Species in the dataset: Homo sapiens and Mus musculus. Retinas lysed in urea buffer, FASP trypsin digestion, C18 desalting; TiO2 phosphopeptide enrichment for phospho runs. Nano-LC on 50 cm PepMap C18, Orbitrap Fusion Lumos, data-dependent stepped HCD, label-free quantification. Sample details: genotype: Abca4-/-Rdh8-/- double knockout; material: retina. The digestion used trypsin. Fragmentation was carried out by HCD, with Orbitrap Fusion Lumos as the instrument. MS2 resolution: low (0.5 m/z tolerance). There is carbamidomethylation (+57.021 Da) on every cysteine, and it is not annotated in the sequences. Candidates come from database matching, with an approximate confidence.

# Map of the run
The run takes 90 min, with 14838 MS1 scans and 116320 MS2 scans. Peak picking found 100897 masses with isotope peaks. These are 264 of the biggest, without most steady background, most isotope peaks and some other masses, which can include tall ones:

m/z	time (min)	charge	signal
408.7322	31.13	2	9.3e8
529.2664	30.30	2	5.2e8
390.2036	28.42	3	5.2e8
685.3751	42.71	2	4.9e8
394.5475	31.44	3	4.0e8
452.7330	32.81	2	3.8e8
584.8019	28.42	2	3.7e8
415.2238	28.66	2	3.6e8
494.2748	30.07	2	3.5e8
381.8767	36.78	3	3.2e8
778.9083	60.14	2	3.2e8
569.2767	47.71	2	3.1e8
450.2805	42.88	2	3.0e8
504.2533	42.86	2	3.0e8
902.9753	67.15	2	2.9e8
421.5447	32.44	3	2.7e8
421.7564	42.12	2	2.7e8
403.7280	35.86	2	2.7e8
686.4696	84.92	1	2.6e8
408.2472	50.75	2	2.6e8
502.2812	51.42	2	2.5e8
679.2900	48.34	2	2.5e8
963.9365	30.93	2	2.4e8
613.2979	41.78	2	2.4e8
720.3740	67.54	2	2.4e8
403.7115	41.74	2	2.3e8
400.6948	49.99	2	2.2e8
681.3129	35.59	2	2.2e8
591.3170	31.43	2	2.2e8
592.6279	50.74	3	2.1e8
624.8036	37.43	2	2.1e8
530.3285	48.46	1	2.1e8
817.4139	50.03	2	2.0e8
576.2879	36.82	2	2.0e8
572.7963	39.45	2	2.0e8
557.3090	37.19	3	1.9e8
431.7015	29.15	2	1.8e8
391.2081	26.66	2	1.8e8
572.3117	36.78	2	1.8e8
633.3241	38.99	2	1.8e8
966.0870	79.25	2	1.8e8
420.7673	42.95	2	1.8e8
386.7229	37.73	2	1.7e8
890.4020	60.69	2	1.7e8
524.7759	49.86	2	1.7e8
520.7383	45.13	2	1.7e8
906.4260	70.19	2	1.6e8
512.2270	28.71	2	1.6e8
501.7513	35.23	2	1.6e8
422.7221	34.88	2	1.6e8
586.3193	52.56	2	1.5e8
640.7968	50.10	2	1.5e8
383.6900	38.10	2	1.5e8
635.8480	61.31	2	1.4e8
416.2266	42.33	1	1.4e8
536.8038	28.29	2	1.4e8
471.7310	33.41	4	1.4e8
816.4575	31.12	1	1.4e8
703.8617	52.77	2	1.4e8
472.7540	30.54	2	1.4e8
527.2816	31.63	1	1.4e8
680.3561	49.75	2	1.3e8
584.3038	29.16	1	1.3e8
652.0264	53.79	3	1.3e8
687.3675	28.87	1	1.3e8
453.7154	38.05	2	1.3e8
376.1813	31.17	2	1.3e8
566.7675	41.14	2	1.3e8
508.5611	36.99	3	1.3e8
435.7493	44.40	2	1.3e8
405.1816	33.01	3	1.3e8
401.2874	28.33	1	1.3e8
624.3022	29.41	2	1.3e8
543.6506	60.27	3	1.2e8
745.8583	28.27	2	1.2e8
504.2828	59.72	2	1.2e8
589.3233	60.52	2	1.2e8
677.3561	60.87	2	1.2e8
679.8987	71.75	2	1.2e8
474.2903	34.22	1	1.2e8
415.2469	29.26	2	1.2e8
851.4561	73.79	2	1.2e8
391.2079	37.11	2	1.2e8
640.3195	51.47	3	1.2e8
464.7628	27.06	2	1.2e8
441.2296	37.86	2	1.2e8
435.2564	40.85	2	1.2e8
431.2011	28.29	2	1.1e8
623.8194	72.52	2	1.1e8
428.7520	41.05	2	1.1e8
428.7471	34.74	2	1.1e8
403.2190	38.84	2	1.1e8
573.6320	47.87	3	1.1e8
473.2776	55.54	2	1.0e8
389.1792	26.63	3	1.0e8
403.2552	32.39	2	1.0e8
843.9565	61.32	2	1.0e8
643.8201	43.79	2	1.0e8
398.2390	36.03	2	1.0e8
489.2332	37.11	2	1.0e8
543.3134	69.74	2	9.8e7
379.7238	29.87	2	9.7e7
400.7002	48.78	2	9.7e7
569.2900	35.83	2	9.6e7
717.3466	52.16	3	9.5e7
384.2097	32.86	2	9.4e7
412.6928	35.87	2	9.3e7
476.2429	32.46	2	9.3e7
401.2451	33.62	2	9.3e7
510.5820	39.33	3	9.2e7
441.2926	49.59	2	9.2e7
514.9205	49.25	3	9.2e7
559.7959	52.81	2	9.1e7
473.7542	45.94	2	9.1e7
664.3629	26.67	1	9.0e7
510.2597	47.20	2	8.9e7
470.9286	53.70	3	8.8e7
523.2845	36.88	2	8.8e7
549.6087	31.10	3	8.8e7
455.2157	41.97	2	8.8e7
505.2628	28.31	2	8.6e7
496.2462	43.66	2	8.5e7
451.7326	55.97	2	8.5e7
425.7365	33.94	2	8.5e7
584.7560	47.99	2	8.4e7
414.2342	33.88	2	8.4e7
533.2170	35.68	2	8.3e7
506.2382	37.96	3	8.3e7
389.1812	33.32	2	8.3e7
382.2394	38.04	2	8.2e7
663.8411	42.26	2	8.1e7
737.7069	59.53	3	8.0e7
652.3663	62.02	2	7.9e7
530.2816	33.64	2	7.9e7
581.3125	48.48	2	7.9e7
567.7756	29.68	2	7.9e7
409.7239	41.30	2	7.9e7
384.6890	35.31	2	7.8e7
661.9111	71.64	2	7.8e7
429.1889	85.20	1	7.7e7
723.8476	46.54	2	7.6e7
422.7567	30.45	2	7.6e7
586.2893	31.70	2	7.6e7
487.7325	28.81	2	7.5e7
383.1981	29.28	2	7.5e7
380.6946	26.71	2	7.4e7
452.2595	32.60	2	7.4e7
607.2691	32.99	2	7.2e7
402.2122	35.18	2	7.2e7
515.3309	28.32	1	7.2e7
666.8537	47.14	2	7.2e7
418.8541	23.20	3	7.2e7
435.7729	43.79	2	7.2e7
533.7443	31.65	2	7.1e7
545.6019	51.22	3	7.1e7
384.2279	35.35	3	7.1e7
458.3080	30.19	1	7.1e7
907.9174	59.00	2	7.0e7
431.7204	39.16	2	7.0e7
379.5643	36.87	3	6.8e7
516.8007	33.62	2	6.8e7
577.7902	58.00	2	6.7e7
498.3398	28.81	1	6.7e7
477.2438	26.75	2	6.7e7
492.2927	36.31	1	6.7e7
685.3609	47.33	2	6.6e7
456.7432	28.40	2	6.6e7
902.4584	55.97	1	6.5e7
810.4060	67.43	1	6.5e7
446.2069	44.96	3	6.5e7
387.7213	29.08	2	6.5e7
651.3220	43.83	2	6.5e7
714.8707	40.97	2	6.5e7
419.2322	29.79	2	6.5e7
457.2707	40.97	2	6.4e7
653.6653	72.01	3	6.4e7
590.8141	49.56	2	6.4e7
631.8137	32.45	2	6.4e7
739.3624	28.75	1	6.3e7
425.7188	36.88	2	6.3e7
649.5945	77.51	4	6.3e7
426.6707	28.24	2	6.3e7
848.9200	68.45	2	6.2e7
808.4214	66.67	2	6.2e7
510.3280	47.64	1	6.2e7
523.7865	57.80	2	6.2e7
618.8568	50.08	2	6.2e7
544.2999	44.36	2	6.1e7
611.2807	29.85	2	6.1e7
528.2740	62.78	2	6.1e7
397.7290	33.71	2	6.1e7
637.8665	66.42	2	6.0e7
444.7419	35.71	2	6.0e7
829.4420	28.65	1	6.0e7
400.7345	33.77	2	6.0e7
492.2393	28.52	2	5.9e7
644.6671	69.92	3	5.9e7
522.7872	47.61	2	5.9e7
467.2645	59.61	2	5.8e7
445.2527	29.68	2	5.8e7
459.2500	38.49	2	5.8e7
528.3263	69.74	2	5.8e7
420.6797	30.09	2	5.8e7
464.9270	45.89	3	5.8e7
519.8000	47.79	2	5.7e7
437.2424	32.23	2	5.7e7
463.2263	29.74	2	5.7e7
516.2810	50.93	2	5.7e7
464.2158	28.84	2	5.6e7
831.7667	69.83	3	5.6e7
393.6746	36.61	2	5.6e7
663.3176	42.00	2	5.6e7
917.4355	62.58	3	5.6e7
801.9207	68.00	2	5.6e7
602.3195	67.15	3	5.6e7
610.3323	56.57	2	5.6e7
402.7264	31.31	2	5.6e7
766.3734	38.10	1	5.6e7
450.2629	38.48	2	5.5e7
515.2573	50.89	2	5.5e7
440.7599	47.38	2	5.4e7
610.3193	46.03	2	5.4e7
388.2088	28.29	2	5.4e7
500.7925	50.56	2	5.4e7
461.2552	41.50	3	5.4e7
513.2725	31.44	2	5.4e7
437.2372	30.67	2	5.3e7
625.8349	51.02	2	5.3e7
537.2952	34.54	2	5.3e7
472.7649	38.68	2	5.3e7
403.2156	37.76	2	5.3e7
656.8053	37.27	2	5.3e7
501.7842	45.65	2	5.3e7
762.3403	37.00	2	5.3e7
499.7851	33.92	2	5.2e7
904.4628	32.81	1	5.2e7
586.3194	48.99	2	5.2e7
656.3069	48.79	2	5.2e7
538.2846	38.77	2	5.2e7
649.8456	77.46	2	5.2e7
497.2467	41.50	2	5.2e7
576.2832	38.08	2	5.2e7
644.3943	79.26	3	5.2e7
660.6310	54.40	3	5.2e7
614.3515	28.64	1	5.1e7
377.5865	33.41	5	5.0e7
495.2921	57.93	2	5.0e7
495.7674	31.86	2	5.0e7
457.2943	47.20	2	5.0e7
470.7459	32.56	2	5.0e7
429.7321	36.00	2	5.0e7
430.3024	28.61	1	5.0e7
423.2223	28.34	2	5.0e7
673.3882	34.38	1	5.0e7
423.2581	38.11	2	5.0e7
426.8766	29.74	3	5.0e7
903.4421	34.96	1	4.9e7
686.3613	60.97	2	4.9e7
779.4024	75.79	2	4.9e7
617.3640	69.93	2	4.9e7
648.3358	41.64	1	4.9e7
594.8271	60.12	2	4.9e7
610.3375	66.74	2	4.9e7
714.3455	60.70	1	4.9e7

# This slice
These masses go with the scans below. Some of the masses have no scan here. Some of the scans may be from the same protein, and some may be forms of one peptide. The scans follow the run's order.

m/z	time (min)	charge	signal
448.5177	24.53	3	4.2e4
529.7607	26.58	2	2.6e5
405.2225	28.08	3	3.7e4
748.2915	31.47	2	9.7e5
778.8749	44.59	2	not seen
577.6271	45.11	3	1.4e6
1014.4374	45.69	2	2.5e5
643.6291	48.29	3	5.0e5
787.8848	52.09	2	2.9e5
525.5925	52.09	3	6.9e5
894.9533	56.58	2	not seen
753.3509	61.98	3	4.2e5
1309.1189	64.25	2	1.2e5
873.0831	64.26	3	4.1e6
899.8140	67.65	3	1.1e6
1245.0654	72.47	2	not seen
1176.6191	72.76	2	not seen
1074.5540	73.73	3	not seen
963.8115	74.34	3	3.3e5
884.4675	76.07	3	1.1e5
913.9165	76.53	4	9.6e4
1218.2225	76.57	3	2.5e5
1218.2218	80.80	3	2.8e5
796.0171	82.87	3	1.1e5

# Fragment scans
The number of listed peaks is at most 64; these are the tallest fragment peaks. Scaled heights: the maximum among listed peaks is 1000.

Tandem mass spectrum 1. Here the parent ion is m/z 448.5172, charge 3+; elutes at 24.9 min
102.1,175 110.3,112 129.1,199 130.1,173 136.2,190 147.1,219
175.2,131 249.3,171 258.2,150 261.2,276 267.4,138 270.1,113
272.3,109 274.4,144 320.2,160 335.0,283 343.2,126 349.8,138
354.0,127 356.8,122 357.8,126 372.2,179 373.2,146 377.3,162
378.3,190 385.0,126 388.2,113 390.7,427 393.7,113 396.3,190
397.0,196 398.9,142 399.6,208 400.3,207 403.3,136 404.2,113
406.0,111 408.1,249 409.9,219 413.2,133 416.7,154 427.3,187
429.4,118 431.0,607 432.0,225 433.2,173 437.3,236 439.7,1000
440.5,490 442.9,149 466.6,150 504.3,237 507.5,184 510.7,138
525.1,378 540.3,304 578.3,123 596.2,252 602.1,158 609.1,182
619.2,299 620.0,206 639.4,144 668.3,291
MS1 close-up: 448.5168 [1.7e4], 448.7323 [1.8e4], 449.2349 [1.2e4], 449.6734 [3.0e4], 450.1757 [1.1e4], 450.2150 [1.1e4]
Peptide candidates:
#1 EHEEAEN(deam)NEGGK	0.80
#2 EHEEAENN(deam)EGGK	0.20
Protein: Solute carrier family 12 member 5 (Slc12a5, Q91V14)
Matched peaks (top candidate): a1 102.1 | y1 147.1 | y3 261.2 | y5 504.3 | b4 525.1 | b5-H2O 578.3 | b5 596.2 | y6 619.2

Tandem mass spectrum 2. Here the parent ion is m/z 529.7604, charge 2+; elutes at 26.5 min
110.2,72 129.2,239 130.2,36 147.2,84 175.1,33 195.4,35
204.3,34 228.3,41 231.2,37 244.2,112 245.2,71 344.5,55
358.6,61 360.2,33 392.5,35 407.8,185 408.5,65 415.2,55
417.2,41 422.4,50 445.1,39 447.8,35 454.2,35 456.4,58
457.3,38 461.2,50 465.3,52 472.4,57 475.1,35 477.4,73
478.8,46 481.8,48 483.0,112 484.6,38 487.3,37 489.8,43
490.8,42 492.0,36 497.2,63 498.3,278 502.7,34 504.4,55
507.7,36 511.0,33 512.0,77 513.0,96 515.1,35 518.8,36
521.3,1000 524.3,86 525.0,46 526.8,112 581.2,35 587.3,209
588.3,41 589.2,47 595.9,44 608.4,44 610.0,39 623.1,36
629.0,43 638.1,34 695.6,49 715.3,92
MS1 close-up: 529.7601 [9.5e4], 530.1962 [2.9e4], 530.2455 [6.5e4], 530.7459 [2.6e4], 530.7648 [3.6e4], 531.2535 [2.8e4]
Peptide candidates:
#1 EDVKGDGNPK	0.99
Protein: Solute carrier family 12 member 5 (Slc12a5, Q91V14)
Matched peaks: y1-H2O 129.2 | y1 147.2 | y2 244.2 | y8(2+) 407.8 | y4 415.2 | b4 472.4 | y6 587.3 | y6 iso1 588.3 | y7 715.3

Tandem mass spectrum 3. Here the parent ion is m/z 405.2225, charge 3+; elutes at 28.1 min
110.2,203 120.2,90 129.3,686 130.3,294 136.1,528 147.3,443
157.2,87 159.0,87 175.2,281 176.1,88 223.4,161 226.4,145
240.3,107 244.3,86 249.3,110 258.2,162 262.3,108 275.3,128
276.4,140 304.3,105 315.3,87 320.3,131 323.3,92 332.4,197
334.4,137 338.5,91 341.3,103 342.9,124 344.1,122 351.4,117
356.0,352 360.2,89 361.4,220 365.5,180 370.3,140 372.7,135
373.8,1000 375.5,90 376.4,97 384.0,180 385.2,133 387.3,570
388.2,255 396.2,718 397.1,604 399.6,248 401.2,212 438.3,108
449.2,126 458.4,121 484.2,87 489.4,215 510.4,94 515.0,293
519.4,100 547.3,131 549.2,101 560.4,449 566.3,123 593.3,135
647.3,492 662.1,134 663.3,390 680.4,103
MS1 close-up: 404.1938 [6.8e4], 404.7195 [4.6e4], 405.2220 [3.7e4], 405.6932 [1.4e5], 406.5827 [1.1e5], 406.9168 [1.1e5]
Peptide candidates:
#1 TGGTAYIQKFK	0.75
Protein: Anti-HIV fusion peptide monocolonal anitbody heavy chain vFP7.02 (A0A2S0DFG8), if the peptide is right
Matched peaks: imm(F) 120.2 | imm(Y) 136.1 | y1 147.3 | b2 159.0 | y5(2+) 332.4 | y7(2+) 449.2 | y5 663.3

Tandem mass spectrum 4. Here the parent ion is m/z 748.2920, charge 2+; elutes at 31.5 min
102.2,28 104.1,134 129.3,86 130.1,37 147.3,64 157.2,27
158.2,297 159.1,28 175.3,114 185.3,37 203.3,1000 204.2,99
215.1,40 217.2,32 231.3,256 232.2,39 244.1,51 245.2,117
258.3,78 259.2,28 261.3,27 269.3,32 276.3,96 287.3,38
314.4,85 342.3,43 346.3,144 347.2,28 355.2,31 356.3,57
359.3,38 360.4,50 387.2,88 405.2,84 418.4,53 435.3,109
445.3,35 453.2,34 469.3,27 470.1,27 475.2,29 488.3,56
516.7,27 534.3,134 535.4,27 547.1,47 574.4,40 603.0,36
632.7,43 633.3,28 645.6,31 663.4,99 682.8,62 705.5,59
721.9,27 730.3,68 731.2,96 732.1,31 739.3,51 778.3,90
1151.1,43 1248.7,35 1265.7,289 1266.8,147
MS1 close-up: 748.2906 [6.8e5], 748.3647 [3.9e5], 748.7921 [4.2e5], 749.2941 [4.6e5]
Peptide candidates:
#1 MVDEDQDEEEEK	0.99
Protein: Complexin-4 (Cplx4, Q80WM3)
Matched peaks: y1-H2O 129.3 | y1 147.3 | a2 203.3 | b2 231.3 | y2-H2O 258.3 | y2 276.3 | b3 346.3 | y3-H2O 387.2 | y3 405.2 | b4 475.2 | y4 534.3 | y4 iso1 535.4 | y10(2+) 633.3 | y5 663.4 | y11(2+) 682.8 | y6 778.3 | y10 1265.7 | y10 iso1 1266.8

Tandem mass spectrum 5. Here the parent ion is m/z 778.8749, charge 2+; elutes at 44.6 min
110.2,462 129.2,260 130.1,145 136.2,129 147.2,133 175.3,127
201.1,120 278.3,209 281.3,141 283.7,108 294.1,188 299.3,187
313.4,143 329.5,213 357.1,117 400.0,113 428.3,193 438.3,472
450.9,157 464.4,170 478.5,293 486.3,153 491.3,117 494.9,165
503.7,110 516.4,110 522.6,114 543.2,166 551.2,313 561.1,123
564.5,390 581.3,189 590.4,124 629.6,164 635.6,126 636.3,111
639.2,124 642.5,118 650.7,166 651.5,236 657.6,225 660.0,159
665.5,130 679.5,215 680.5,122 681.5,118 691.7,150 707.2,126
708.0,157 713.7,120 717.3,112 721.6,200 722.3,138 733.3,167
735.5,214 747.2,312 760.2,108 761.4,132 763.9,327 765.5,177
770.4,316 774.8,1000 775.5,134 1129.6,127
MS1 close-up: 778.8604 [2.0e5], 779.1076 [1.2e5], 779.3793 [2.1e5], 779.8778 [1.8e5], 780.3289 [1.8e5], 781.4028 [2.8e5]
Peptide candidates:
#1 KGIEGTYQELCMK	0.99
Protein: Long-chain-fatty-acid--CoA ligase 6 (Acsl6, Q91WC3)
Matched peaks: y1-H2O 129.2 | imm(Y) 136.2 | y1 147.2 | y2 278.3 | b3-H2O 281.3 | b3 299.3 | b4 428.3 | y3 438.3 | y7(2+) 486.3 | y4 551.2 | y9 1129.6

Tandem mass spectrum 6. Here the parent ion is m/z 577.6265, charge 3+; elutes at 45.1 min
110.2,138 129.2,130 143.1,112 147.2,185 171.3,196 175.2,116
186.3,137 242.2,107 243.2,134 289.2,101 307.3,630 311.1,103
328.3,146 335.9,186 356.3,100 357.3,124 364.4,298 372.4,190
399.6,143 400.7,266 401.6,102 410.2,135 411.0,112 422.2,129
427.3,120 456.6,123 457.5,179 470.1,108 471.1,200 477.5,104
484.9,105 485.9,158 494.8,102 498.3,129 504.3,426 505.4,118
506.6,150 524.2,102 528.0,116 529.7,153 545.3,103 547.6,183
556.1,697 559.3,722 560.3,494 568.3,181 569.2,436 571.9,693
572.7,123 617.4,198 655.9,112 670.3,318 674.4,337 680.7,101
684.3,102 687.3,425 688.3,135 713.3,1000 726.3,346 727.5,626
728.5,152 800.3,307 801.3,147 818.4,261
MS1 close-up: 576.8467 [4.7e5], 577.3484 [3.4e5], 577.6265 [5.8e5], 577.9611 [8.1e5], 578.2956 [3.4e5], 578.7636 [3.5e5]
Peptide candidates:
#1 RAEFLGSGLLQHDCK	0.99
Protein: Long-chain-fatty-acid--CoA ligase 6 (Acsl6, Q91WC3)
Matched peaks: imm(H) 110.2 | a1 or y1-H2O 129.2 | y1 147.2 | y2-H2O 289.2 | y2 307.3 | b3 357.3 | b7-H2O(2+) or y10(3+) 372.4 | y6(2+) or b8-H2O(2+) 400.7 | y3 422.2 | y7(2+) or b9-H2O(2+) 457.5 | y8(2+) 485.9 | b4 504.3 | b4 iso1 505.4 | y4 559.3 | parent-H2O(3+) 571.9 | b5 617.4 | y5-NH3 670.3 | b6 674.4 | y5 687.3 | y5 iso1 688.3 | b13(2+) 713.3 | y6 800.3 | y6 iso1 801.3

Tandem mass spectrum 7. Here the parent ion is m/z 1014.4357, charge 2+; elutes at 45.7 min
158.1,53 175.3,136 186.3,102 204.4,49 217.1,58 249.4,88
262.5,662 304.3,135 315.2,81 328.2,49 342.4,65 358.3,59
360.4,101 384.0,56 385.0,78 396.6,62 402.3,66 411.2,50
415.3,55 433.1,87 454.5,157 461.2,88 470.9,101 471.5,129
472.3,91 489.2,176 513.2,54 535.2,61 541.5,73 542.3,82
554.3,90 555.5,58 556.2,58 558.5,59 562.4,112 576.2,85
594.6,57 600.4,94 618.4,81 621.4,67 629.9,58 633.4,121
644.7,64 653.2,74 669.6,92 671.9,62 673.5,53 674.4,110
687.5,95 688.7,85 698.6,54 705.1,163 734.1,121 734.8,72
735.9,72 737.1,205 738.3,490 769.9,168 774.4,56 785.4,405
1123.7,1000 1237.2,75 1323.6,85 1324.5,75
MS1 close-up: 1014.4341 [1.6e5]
Peptide candidates:
#1 SSGQESESIPEYTAEEER	0.99
Protein: Protein prune homolog 2 (Prune2, Q52KR3)
Matched peaks: y1 or b2 175.3 | a3 204.4 | y2 304.3 | b4-H2O 342.4 | b4 360.4 | y3-H2O 415.3 | y3 433.1 | a5 461.2 | b5-H2O 471.5 | b5 489.2 | b6-H2O 558.5 | y4 562.4 | b6 576.2 | y5 633.4 | b7-H2O 687.5 | b8-H2O 774.4 | y9 1123.7 | y11 1323.6 | y11 iso1 1324.5

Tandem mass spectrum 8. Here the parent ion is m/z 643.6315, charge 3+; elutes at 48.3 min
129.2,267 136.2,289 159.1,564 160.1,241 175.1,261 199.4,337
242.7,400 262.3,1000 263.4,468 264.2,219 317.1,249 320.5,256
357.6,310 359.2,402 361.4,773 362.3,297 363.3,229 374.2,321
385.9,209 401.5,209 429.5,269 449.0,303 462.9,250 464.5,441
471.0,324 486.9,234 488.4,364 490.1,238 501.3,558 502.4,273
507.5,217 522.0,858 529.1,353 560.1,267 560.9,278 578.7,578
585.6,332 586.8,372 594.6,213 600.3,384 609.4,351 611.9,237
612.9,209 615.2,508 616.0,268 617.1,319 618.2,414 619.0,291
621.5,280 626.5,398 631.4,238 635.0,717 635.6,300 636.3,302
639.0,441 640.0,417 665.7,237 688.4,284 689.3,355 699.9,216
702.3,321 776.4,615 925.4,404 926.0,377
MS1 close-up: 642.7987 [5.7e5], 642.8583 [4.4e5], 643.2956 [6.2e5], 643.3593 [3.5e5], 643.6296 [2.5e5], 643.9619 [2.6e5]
Peptide candidates:
#1 QPGAGGGGGSGSGGSGAKGGPESR	0.65
Protein: Hepatocyte nuclear factor 3-alpha (FOXA1, P55317, Homo sapiens), if the peptide is right
Matched peaks: y1 175.1 | y2 262.3 | y8(2+) 401.5 | b13(2+) 464.5 | y4 488.4 | b17(2+) 600.3 | b9-H2O 621.5

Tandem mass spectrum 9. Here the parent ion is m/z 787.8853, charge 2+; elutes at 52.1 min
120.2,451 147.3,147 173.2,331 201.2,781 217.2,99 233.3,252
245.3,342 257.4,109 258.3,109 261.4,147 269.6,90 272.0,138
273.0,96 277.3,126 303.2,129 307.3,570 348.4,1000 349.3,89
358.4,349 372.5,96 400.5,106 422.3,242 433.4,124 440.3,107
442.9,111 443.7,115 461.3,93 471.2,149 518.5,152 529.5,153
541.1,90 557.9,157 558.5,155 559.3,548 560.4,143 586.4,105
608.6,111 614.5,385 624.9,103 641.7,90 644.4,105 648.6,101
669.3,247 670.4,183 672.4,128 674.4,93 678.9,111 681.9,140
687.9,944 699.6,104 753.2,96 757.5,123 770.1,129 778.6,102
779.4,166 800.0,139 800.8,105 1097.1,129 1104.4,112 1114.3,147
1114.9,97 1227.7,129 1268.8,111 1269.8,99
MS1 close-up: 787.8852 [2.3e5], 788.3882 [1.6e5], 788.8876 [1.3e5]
Against scan 6, the neutral mass is about 156.10 Da lighter. Recurring here: scan 6's y1, y2, y3 and y4. Shifted by that mass: scan 6's b3 to 201.2 (b2 here), b4 to 348.4 (b3 here), b5 to 461.3 (b4 here), b6 to 518.5 (b5 here).
Peptide candidates:
#1 AEFLGSGLLQHDCK	0.99
Protein: Long-chain-fatty-acid--CoA ligase 6 (Acsl6, Q91WC3)
Matched peaks: imm(F) 120.2 | y1 147.3 | a2 173.2 | b2 201.2 | y2 307.3 | b3 348.4 | y3 422.3 | a4 433.4 | b4 461.3 | b5 518.5 | y9(2+) 529.5 | y10(2+) 557.9 | y4 559.3 | y4 iso1 560.4 | y11(2+) 614.5 | b7-H2O 644.4 | y5-H2O 669.3 | y12(2+) 687.9 | b8-H2O 757.5 | y11 1227.7 | b12 1268.8 | b12 iso1 1269.8

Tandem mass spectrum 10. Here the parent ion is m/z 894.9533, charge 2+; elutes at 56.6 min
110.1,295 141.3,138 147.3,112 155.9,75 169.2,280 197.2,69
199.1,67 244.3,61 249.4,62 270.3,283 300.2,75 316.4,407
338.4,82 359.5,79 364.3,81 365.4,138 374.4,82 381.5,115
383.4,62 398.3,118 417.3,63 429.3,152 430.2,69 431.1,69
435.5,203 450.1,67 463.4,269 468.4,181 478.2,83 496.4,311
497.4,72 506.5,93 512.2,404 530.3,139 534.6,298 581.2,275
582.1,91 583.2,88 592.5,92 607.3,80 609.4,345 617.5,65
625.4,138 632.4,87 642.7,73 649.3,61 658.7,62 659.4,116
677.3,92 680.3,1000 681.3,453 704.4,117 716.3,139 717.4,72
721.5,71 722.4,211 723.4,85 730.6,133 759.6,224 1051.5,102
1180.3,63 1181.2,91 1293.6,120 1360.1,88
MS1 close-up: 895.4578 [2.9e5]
Peptide candidates:
#1 DGVSHLIQSGGLGGLQHN	0.99
Protein: Solute carrier family 12 member 5 (Slc12a5, Q91V14)
Matched peaks: imm(H) 110.1 | a3 244.3 | y2 270.3 | y3 398.3 | b5-H2O 478.2 | b5 496.4 | b5 iso1 497.4 | y11(2+) 534.6 | y6-H2O 607.3 | b6 609.4 | y6 625.4 | b7-H2O 704.4 | y7-NH3 721.5 | b7 722.4 | b7 iso1 723.4 | y15(2+) 759.6 | b11 1051.5 | y13 1293.6

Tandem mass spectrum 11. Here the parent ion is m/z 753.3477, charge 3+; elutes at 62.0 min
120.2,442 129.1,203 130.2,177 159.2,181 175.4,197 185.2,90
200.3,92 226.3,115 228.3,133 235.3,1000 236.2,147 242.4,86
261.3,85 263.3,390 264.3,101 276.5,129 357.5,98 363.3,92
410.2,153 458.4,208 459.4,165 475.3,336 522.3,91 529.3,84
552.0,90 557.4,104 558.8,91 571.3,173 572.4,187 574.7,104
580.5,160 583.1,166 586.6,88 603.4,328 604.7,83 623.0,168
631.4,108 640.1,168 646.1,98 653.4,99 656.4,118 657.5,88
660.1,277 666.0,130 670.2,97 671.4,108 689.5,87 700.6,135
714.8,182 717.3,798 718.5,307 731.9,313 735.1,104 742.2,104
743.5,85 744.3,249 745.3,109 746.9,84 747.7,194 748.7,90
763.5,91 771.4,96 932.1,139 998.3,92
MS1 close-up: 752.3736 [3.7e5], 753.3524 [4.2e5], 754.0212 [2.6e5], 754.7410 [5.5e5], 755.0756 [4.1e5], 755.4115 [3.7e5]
Peptide candidates:
#1 DFFSM(ox)KPEWEN(deam)LNQSNVR	0.50
#2 DFFSM(ox)KPEWENLNQSNVR isolated at M+1	0.40
Protein: Solute carrier family 12 member 5 (Slc12a5, Q91V14)
Matched peaks (top candidate): imm(F) 120.2 | imm(W) 159.2 | y1 175.4 | a2 235.3 | b2 263.3 | b3 410.2 | y4 475.3 | y5 603.4 | b11(2+) 714.8 | y6 717.3 | y6 iso1 718.5 | y12(2+) or a6 744.3 | parent-H2O(3+) 747.7 | b12(2+) 771.4 | b8 or y16(2+) 998.3

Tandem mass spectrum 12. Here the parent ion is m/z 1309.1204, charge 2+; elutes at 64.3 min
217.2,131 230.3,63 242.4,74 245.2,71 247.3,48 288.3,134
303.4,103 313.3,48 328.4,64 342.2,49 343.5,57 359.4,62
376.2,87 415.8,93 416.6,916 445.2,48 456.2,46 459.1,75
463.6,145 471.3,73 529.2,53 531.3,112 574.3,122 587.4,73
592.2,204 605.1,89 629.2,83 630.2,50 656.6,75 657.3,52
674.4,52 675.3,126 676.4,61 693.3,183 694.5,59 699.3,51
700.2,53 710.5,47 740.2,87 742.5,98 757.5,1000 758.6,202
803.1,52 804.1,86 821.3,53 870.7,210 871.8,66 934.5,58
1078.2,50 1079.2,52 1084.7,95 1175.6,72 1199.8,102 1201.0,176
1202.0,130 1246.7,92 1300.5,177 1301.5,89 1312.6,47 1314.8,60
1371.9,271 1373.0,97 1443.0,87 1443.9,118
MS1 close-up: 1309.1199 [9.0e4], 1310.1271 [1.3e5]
Peptide candidates:
#1 SEMDETQIQLAGDDVDLPEDLRK	0.99
Protein: Complexin-4 (Cplx4, Q80WM3)
Matched peaks: b2 217.2 | y2 303.4 | y3 416.6 | b4-H2O 445.2 | y4 531.3 | b5-H2O 574.3 | b5 592.2 | b6-H2O 675.3 | b6-H2O iso1 676.4 | b6 693.3 | y6 757.5 | y6 iso1 758.6 | b7 821.3 | y7 870.7 | y7 iso1 871.8 | b8 934.5 | y19(2+) 1078.2 | y9 1084.7 | b10 1175.6 | y10 1199.8 | b11 1246.7 | parent-H2O(2+) 1300.5 | y11 1314.8 | y12 1371.9 | y12 iso1 1373.0 | y13 1443.0

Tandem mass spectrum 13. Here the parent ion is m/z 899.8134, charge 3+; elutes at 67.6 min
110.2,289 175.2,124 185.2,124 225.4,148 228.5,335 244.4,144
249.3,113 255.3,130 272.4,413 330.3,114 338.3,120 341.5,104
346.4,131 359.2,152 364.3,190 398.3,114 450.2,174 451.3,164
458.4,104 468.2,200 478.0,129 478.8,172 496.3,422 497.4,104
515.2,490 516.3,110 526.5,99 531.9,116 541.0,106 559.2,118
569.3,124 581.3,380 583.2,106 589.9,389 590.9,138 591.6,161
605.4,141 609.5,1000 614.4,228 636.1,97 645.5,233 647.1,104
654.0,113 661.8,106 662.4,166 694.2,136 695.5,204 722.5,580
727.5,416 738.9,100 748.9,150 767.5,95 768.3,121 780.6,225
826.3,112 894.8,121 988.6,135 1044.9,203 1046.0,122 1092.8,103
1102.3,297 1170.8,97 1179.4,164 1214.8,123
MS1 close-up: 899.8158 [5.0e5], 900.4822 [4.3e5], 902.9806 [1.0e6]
Relative to scan 10, this peptide measures about 908.53 Da heavier. Recurring here: scan 10's b5, b6 and b7. Shifted by that mass, divided by the ion's charge: scan 10's y11(2+) to 988.6 (y19(2+) here).
Peptide candidates:
#1 DGVSHLIQSGGLGGLQHNTVLVGWPR	0.99
Protein: Solute carrier family 12 member 5 (Slc12a5, Q91V14)
Matched peaks: imm(H) 110.2 | y1 175.2 | y2 or b3 272.4 | b4 359.2 | y6(2+) 364.3 | y3 458.4 | b5 496.3 | y4 515.2 | y4 iso1 516.3 | b11(2+) 526.5 | y10(2+) 589.9 | b6 609.5 | y5 614.4 | b7 722.5 | y6 727.5 | y13(2+) 738.9 | y14(2+) 767.5 | y19(2+) 988.6

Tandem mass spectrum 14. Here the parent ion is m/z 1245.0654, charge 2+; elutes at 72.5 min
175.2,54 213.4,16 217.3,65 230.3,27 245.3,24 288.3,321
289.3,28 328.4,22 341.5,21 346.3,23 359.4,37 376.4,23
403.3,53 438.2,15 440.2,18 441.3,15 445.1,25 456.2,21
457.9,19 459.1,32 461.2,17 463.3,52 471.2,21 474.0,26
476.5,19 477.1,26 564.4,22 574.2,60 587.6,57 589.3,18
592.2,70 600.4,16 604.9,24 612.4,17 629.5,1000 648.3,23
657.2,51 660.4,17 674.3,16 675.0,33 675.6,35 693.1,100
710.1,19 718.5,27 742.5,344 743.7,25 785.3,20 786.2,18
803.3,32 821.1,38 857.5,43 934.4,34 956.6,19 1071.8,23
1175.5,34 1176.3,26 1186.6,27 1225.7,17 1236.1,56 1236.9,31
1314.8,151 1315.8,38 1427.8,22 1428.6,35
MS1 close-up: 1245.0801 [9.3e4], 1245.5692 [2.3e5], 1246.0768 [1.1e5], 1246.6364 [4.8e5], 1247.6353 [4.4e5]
Compared with scan 12, the neutral mass is about 128.11 Da lighter. Recurring here: that scan's b2, b5, b6, b8 and b10. Shifted by that mass: that scan's y2 to 175.2 (y1 here), y3 to 288.3 (y2 here), y4 to 403.3 (y3 here), y6 to 629.5 (y5 here), y7 to 742.5 (y6 here).
Peptide candidates:
#1 SEMDETQIQLAGDDVDLPEDLR	0.99
Protein: Complexin-4 (Cplx4, Q80WM3)
Matched peaks: y1 175.2 | b2 217.3 | y2 288.3 | y3 403.3 | b4-H2O 445.1 | b4 463.3 | a5 564.4 | b5-H2O 574.2 | b5 592.2 | y5 629.5 | b6 693.1 | y6 742.5 | y6 iso1 743.7 | b7-H2O 803.3 | y7 857.5 | b8 934.4 | y8 956.6 | b10 1175.5 | b10 iso1 1176.3 | y10 1186.6 | y11-H2O 1225.7 | parent-H2O(2+) 1236.1 | y12 1314.8 | y12 iso1 1315.8 | y13 1427.8

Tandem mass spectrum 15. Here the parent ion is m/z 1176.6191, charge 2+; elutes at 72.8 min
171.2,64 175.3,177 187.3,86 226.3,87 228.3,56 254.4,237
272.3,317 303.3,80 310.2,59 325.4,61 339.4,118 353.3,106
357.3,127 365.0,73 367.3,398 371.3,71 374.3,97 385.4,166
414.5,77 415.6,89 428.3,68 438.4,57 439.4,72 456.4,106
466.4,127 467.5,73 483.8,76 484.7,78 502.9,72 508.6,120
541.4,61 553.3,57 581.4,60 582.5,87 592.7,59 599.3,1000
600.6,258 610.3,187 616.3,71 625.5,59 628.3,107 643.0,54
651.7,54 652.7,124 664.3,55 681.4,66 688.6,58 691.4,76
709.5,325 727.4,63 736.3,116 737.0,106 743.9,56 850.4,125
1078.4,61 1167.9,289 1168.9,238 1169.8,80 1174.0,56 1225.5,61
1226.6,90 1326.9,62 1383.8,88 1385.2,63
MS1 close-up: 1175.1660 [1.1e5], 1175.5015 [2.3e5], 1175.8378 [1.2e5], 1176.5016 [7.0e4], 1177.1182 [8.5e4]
Peptide candidates:
#1 GLTIVGSVLEGTFLDNHPQAQR	0.99
Protein: Solute carrier family 12 member 5 (Slc12a5, Q91V14)
Matched peaks: b2 171.2 | y1 175.3 | b3-H2O 254.4 | b3 272.3 | y2 303.3 | a4 or y3-NH3 357.3 | b4-H2O 367.3 | y3 374.3 | b4 385.4 | a5 456.4 | b5-H2O 466.4 | b6 541.4 | y5-H2O 581.4 | y5 599.3 | b7-H2O 610.3 | b7 628.3 | b8-H2O 709.5 | b8 727.4 | y6 736.3 | y7 850.4 | parent-H2O(2+) 1167.9 | y10 1225.5 | y11 1326.9 | y12 1383.8

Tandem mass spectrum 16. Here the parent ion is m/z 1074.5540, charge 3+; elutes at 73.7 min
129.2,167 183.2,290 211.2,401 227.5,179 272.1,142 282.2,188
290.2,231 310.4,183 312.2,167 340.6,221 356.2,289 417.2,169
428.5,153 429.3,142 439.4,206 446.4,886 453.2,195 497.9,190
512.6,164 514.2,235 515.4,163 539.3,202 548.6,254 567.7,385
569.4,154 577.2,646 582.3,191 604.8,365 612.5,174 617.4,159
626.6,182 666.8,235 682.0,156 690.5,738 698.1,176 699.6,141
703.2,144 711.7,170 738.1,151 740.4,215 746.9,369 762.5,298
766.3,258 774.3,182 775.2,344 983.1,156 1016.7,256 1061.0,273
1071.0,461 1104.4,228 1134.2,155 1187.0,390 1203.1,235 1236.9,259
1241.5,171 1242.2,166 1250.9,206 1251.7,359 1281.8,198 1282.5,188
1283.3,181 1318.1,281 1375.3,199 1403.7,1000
Peptide candidates: not identified

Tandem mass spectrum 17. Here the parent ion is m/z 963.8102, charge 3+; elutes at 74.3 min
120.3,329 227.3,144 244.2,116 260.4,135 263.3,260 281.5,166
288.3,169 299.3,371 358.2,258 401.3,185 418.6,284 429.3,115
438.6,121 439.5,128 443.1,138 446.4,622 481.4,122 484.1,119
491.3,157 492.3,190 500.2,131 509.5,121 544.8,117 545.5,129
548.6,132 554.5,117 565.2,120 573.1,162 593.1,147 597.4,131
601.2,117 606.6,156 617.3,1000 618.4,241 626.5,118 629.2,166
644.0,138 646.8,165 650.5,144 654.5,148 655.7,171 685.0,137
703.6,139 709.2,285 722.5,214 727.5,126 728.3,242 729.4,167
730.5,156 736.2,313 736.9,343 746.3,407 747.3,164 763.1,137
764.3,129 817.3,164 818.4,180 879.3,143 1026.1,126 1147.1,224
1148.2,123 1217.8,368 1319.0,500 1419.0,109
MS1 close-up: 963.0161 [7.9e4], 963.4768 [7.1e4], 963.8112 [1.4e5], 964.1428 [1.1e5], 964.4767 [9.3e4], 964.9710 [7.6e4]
Peptide candidates:
#1 GETHQGVGLFPSNFVTADLTAEPEMIK isolated at M+1	0.80
#2 GETHQGVGLFPSN(deam)FVTADLTAEPEMIK	0.05
Protein: Signal transducing adapter molecule 1 (Stam, P70297)
Matched peaks (top candidate): imm(F) 120.3 | y2 260.4 | b3 288.3 | y5 617.3 | y5 iso1 618.4 | b7 or y13(2+) 709.2 | b14-H2O(2+) 727.5 | b14(2+) 736.2 | y6 746.3 | y6 iso1 747.3 | y7 817.3 | b9 879.3 | y11 1217.8 | y12 1319.0

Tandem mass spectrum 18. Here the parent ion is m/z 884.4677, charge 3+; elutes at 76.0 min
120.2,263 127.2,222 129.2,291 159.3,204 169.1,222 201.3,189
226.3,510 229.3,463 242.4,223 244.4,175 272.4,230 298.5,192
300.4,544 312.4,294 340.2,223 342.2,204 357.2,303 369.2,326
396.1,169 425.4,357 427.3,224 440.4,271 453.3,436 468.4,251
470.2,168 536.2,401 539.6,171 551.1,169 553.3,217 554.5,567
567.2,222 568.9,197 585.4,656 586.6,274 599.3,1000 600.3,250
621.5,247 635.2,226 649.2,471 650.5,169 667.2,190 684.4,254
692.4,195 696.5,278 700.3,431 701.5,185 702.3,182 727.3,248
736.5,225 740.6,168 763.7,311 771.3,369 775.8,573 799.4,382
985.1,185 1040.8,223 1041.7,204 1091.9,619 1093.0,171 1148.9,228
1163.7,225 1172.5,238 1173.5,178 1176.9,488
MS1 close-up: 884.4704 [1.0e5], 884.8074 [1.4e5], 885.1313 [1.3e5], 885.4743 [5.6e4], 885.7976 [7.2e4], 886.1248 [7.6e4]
Peptide candidates:
#1 AGK(carb)GLTIVGSVLEGTFLDNHPQAQR	0.40
Protein: Solute carrier family 12 member 5 (Slc12a5, Q91V14), if the peptide is right
Matched peaks: imm(F) 120.2 | b2 129.2 | a3 272.4 | b3 or y5(2+) 300.4 | b4-NH3 340.2 | b4 357.2 | b5-NH3 453.3 | b5 470.2 | b6-H2O 553.3 | y5 599.3 | y5 iso1 600.3 | b13(2+) 635.2 | b7 684.4 | y12(2+) 692.4 | y6 736.5 | y20(2+) 1091.9 | y22(2+) 1176.9

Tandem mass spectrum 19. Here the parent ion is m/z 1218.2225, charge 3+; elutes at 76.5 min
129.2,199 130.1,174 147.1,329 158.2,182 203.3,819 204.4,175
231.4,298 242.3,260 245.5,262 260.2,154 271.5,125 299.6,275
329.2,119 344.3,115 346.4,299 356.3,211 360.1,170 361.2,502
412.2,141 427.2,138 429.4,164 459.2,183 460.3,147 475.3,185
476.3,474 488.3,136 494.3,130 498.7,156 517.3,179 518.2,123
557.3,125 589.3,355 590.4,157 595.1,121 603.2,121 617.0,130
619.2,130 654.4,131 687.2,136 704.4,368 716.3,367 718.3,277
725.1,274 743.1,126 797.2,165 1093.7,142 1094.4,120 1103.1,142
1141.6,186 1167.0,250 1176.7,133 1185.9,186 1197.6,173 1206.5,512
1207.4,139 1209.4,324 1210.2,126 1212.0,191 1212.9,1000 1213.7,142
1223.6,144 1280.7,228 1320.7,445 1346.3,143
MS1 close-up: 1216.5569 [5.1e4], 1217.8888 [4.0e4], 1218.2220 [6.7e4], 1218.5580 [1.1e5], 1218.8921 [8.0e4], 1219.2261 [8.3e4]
Peptide candidates:
#1 MVDEDQDEEEEKDSILGQLQNLQNM(ox)DLDTIK isolated at M+1	0.65
#2 MVDEDQDEEEEKDSILGQ(deam)LQNLQNM(ox)DLDTIK	0.15
#3 MVDEDQDEEEEKDSILGQLQ(deam)NLQNM(ox)DLDTIK	0.05
Protein: Complexin-4 (Cplx4, Q80WM3)
Matched peaks (top candidate): y1-H2O 129.2 | y1 147.1 | a2 203.3 | y2-H2O 242.3 | y2 260.2 | y3 361.2 | y4-NH3 459.2 | b4 475.3 | y4 476.3 | y5 589.3 | y6 704.4 | b6 718.3 | y12(2+) 725.1 | y9 or b19-H2O(2+) 1093.7 | y10 1206.5 | y10 iso1 1207.4 | parent-H2O(3+) 1212.0 | b21(2+) 1223.6 | y11 1320.7

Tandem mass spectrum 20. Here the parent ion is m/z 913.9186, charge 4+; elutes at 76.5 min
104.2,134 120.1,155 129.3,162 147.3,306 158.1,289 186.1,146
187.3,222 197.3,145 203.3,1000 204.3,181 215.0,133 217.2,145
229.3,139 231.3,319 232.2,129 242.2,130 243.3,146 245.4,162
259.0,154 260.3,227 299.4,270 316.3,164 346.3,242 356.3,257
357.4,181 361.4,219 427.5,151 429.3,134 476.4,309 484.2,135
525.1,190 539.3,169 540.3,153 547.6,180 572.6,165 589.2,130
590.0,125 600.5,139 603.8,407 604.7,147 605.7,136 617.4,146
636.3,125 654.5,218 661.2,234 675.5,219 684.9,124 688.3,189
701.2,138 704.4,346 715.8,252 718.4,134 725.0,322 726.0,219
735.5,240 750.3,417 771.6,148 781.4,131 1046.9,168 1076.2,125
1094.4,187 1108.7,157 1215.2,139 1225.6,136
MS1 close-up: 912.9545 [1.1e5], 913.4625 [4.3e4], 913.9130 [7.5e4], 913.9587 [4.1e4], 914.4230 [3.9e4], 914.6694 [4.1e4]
Peptide candidates:
#1 MVDEDQDEEEEKDSILGQLQNLQNM(ox)DLDTIK isolated at M+1	0.65
#2 MVDEDQDEEEEKDSILGQLQNLQN(deam)M(ox)DLDTIK	0.20
Protein: Complexin-4 (Cplx4, Q80WM3), if the peptide is right
Matched peaks (top candidate): imm(M) 104.2 | y1-H2O 129.3 | y1 147.3 | a2 203.3 | b2 231.3 | y2-NH3 243.3 | y2 260.3 | b3 346.3 | y3 361.4 | y4 476.4 | y10(2+) 603.8 | y6 704.4 | b6 718.4 | y12(2+) 725.0

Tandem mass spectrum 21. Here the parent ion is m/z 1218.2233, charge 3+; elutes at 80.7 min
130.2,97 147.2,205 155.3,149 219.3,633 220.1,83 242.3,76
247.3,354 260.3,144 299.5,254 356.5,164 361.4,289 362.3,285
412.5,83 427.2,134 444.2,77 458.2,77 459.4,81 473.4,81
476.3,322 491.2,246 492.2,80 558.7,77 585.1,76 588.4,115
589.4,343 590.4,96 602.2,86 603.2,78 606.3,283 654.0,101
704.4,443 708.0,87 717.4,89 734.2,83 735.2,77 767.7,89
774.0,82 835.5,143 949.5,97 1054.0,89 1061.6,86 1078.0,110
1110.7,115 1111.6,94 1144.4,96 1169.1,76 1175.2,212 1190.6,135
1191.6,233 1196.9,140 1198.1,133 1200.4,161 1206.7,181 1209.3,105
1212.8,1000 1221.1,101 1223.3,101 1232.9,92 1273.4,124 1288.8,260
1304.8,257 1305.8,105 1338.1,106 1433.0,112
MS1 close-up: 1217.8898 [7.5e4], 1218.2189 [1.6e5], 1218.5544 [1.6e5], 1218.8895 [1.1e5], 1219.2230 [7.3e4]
Peptide candidates:
#1 M(ox)VDEDQDEEEEKDSILGQLQNLQNMDLDTIK isolated at M+1	0.40
#2 M(ox)VDEDQDEEEEKDSILGQLQN(deam)LQNMDLDTIK	0.15
#3 M(ox)VDEDQDEEEEKDSILGQ(deam)LQNLQNMDLDTIK	0.10
#4 M(ox)VDEDQDEEEEKDSILGQLQ(deam)NLQNMDLDTIK	0.10
Protein: Complexin-4 (Cplx4, Q80WM3), if the peptide is right
Matched peaks (top candidate): y1-NH3 130.2 | y1 147.2 | a2 219.3 | y2-H2O 242.3 | b2 247.3 | y2 260.3 | y3 361.4 | y4-H2O 458.2 | y4 476.3 | b4 491.2 | b4 iso1 492.2 | b5-H2O 588.4 | y5 589.4 | y5 iso1 590.4 | b5 606.3 | y6 704.4 | b6-NH3 717.4 | y7 835.5 | y8 949.5 | b18(2+) 1054.0 | b19(2+) 1110.7 | y20(2+) 1144.4 | y30(3+) 1169.1 | y10 1190.6 | y22(2+) 1273.4 | y11 1304.8 | y11 iso1 1305.8 | y23(2+) 1338.1

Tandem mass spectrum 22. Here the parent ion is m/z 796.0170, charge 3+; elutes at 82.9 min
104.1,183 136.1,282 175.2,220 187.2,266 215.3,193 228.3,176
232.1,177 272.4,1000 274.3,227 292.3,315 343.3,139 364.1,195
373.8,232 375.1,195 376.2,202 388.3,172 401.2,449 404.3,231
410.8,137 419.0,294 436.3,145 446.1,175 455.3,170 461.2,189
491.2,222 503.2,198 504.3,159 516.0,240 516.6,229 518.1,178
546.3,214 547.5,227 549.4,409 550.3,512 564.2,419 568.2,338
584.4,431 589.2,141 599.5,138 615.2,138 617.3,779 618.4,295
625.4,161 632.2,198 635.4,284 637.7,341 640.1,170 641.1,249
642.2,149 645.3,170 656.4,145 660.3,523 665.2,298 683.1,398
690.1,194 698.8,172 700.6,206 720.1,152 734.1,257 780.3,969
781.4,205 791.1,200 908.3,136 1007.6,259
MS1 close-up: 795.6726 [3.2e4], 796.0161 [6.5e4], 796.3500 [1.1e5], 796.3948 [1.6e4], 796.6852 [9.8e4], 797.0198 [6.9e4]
Peptide candidates:
#1 GDMDQIMESVLCVQYTDEPR	0.99
Protein: DnaJ homolog subfamily C member 9 (Dnajc9, Q91WN1)
Matched peaks: imm(M) 104.1 | imm(Y) 136.1 | y1 175.2 | y2 272.4 | y3 401.2 | b4 419.0 | y9(2+) 584.4 | y5 617.3 | y5 iso1 618.4 | y10(2+) 641.1 | b6 660.3 | y12(2+) 734.1 | y6 780.3 | y6 iso1 781.4 | y7 908.3 | y8 1007.6

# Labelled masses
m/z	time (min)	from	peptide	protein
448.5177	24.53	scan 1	EHEEAEN(deam)NEGGK (site uncertain)	Slc12a5
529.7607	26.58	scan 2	EDVKGDGNPK	Slc12a5
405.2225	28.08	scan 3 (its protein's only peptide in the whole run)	TGGTAYIQKFK (uncertain)	Anti-HIV fusion peptide monocolonal anitbody heavy chain vFP7.02 (A0A2S0DFG8), if the peptide is right (rests on one peptide)
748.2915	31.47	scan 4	MVDEDQDEEEEK	Cplx4
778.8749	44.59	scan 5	KGIEGTYQELCMK	Acsl6
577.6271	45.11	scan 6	RAEFLGSGLLQHDCK	Acsl6
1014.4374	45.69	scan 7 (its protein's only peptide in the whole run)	SSGQESESIPEYTAEEER	Prune2 (rests on one peptide)
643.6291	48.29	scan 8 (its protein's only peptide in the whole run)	QPGAGGGGGSGSGGSGAKGGPESR (uncertain)	FOXA1, if the peptide is right (rests on one peptide)
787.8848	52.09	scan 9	AEFLGSGLLQHDCK	Acsl6
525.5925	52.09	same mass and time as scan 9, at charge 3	AEFLGSGLLQHDCK	Acsl6
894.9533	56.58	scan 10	DGVSHLIQSGGLGGLQHN	Slc12a5
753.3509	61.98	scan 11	DFFSM(ox)KPEWEN(deam)LNQSNVR (modification uncertain)	Slc12a5
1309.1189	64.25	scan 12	SEMDETQIQLAGDDVDLPEDLRK	Cplx4
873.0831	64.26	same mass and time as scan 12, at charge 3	SEMDETQIQLAGDDVDLPEDLRK	Cplx4
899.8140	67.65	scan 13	DGVSHLIQSGGLGGLQHNTVLVGWPR	Slc12a5
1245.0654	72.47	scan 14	SEMDETQIQLAGDDVDLPEDLR	Cplx4
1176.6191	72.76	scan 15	GLTIVGSVLEGTFLDNHPQAQR	Slc12a5
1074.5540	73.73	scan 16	not assigned	-
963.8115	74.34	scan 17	GETHQGVGLFPSNFVTADLTAEPEMIK isolated at M+1 (uncertain)	Stam
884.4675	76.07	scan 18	AGK(carb)GLTIVGSVLEGTFLDNHPQAQR (only a guess)	Slc12a5, if the peptide is right
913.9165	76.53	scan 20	MVDEDQDEEEEKDSILGQLQNLQNM(ox)DLDTIK isolated at M+1 (uncertain)	Cplx4, if the peptide is right
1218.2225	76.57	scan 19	MVDEDQDEEEEKDSILGQLQNLQNM(ox)DLDTIK isolated at M+1 (modification uncertain)	Cplx4
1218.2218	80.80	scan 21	M(ox)VDEDQDEEEEKDSILGQLQNLQNMDLDTIK isolated at M+1 (only a guess)	Cplx4, if the peptide is right
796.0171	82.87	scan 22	GDMDQIMESVLCVQYTDEPR	Dnajc9

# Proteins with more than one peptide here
- Scans 1, 2, 10, 11, 13 and 15: 6 peptides of Solute carrier family 12 member 5 (Slc12a5, Q91V14). These scans cover residues 37-46, 100-111, 726-747, 775-800 and 1053-1070 of its 1138 residues. Scan 18 may belong here too.
- Scans 4, 12, 14 and 19: 4 peptides of Complexin-4 (Cplx4, Q80WM3). These scans cover residues 86-139 of its 160 residues. Scans 20 and 21 may belong here too.
- Scans 5, 6 and 9: 3 peptides of Long-chain-fatty-acid--CoA ligase 6 (Acsl6, Q91WC3). These scans cover residues 129-143 and 615-627 of its 697 residues.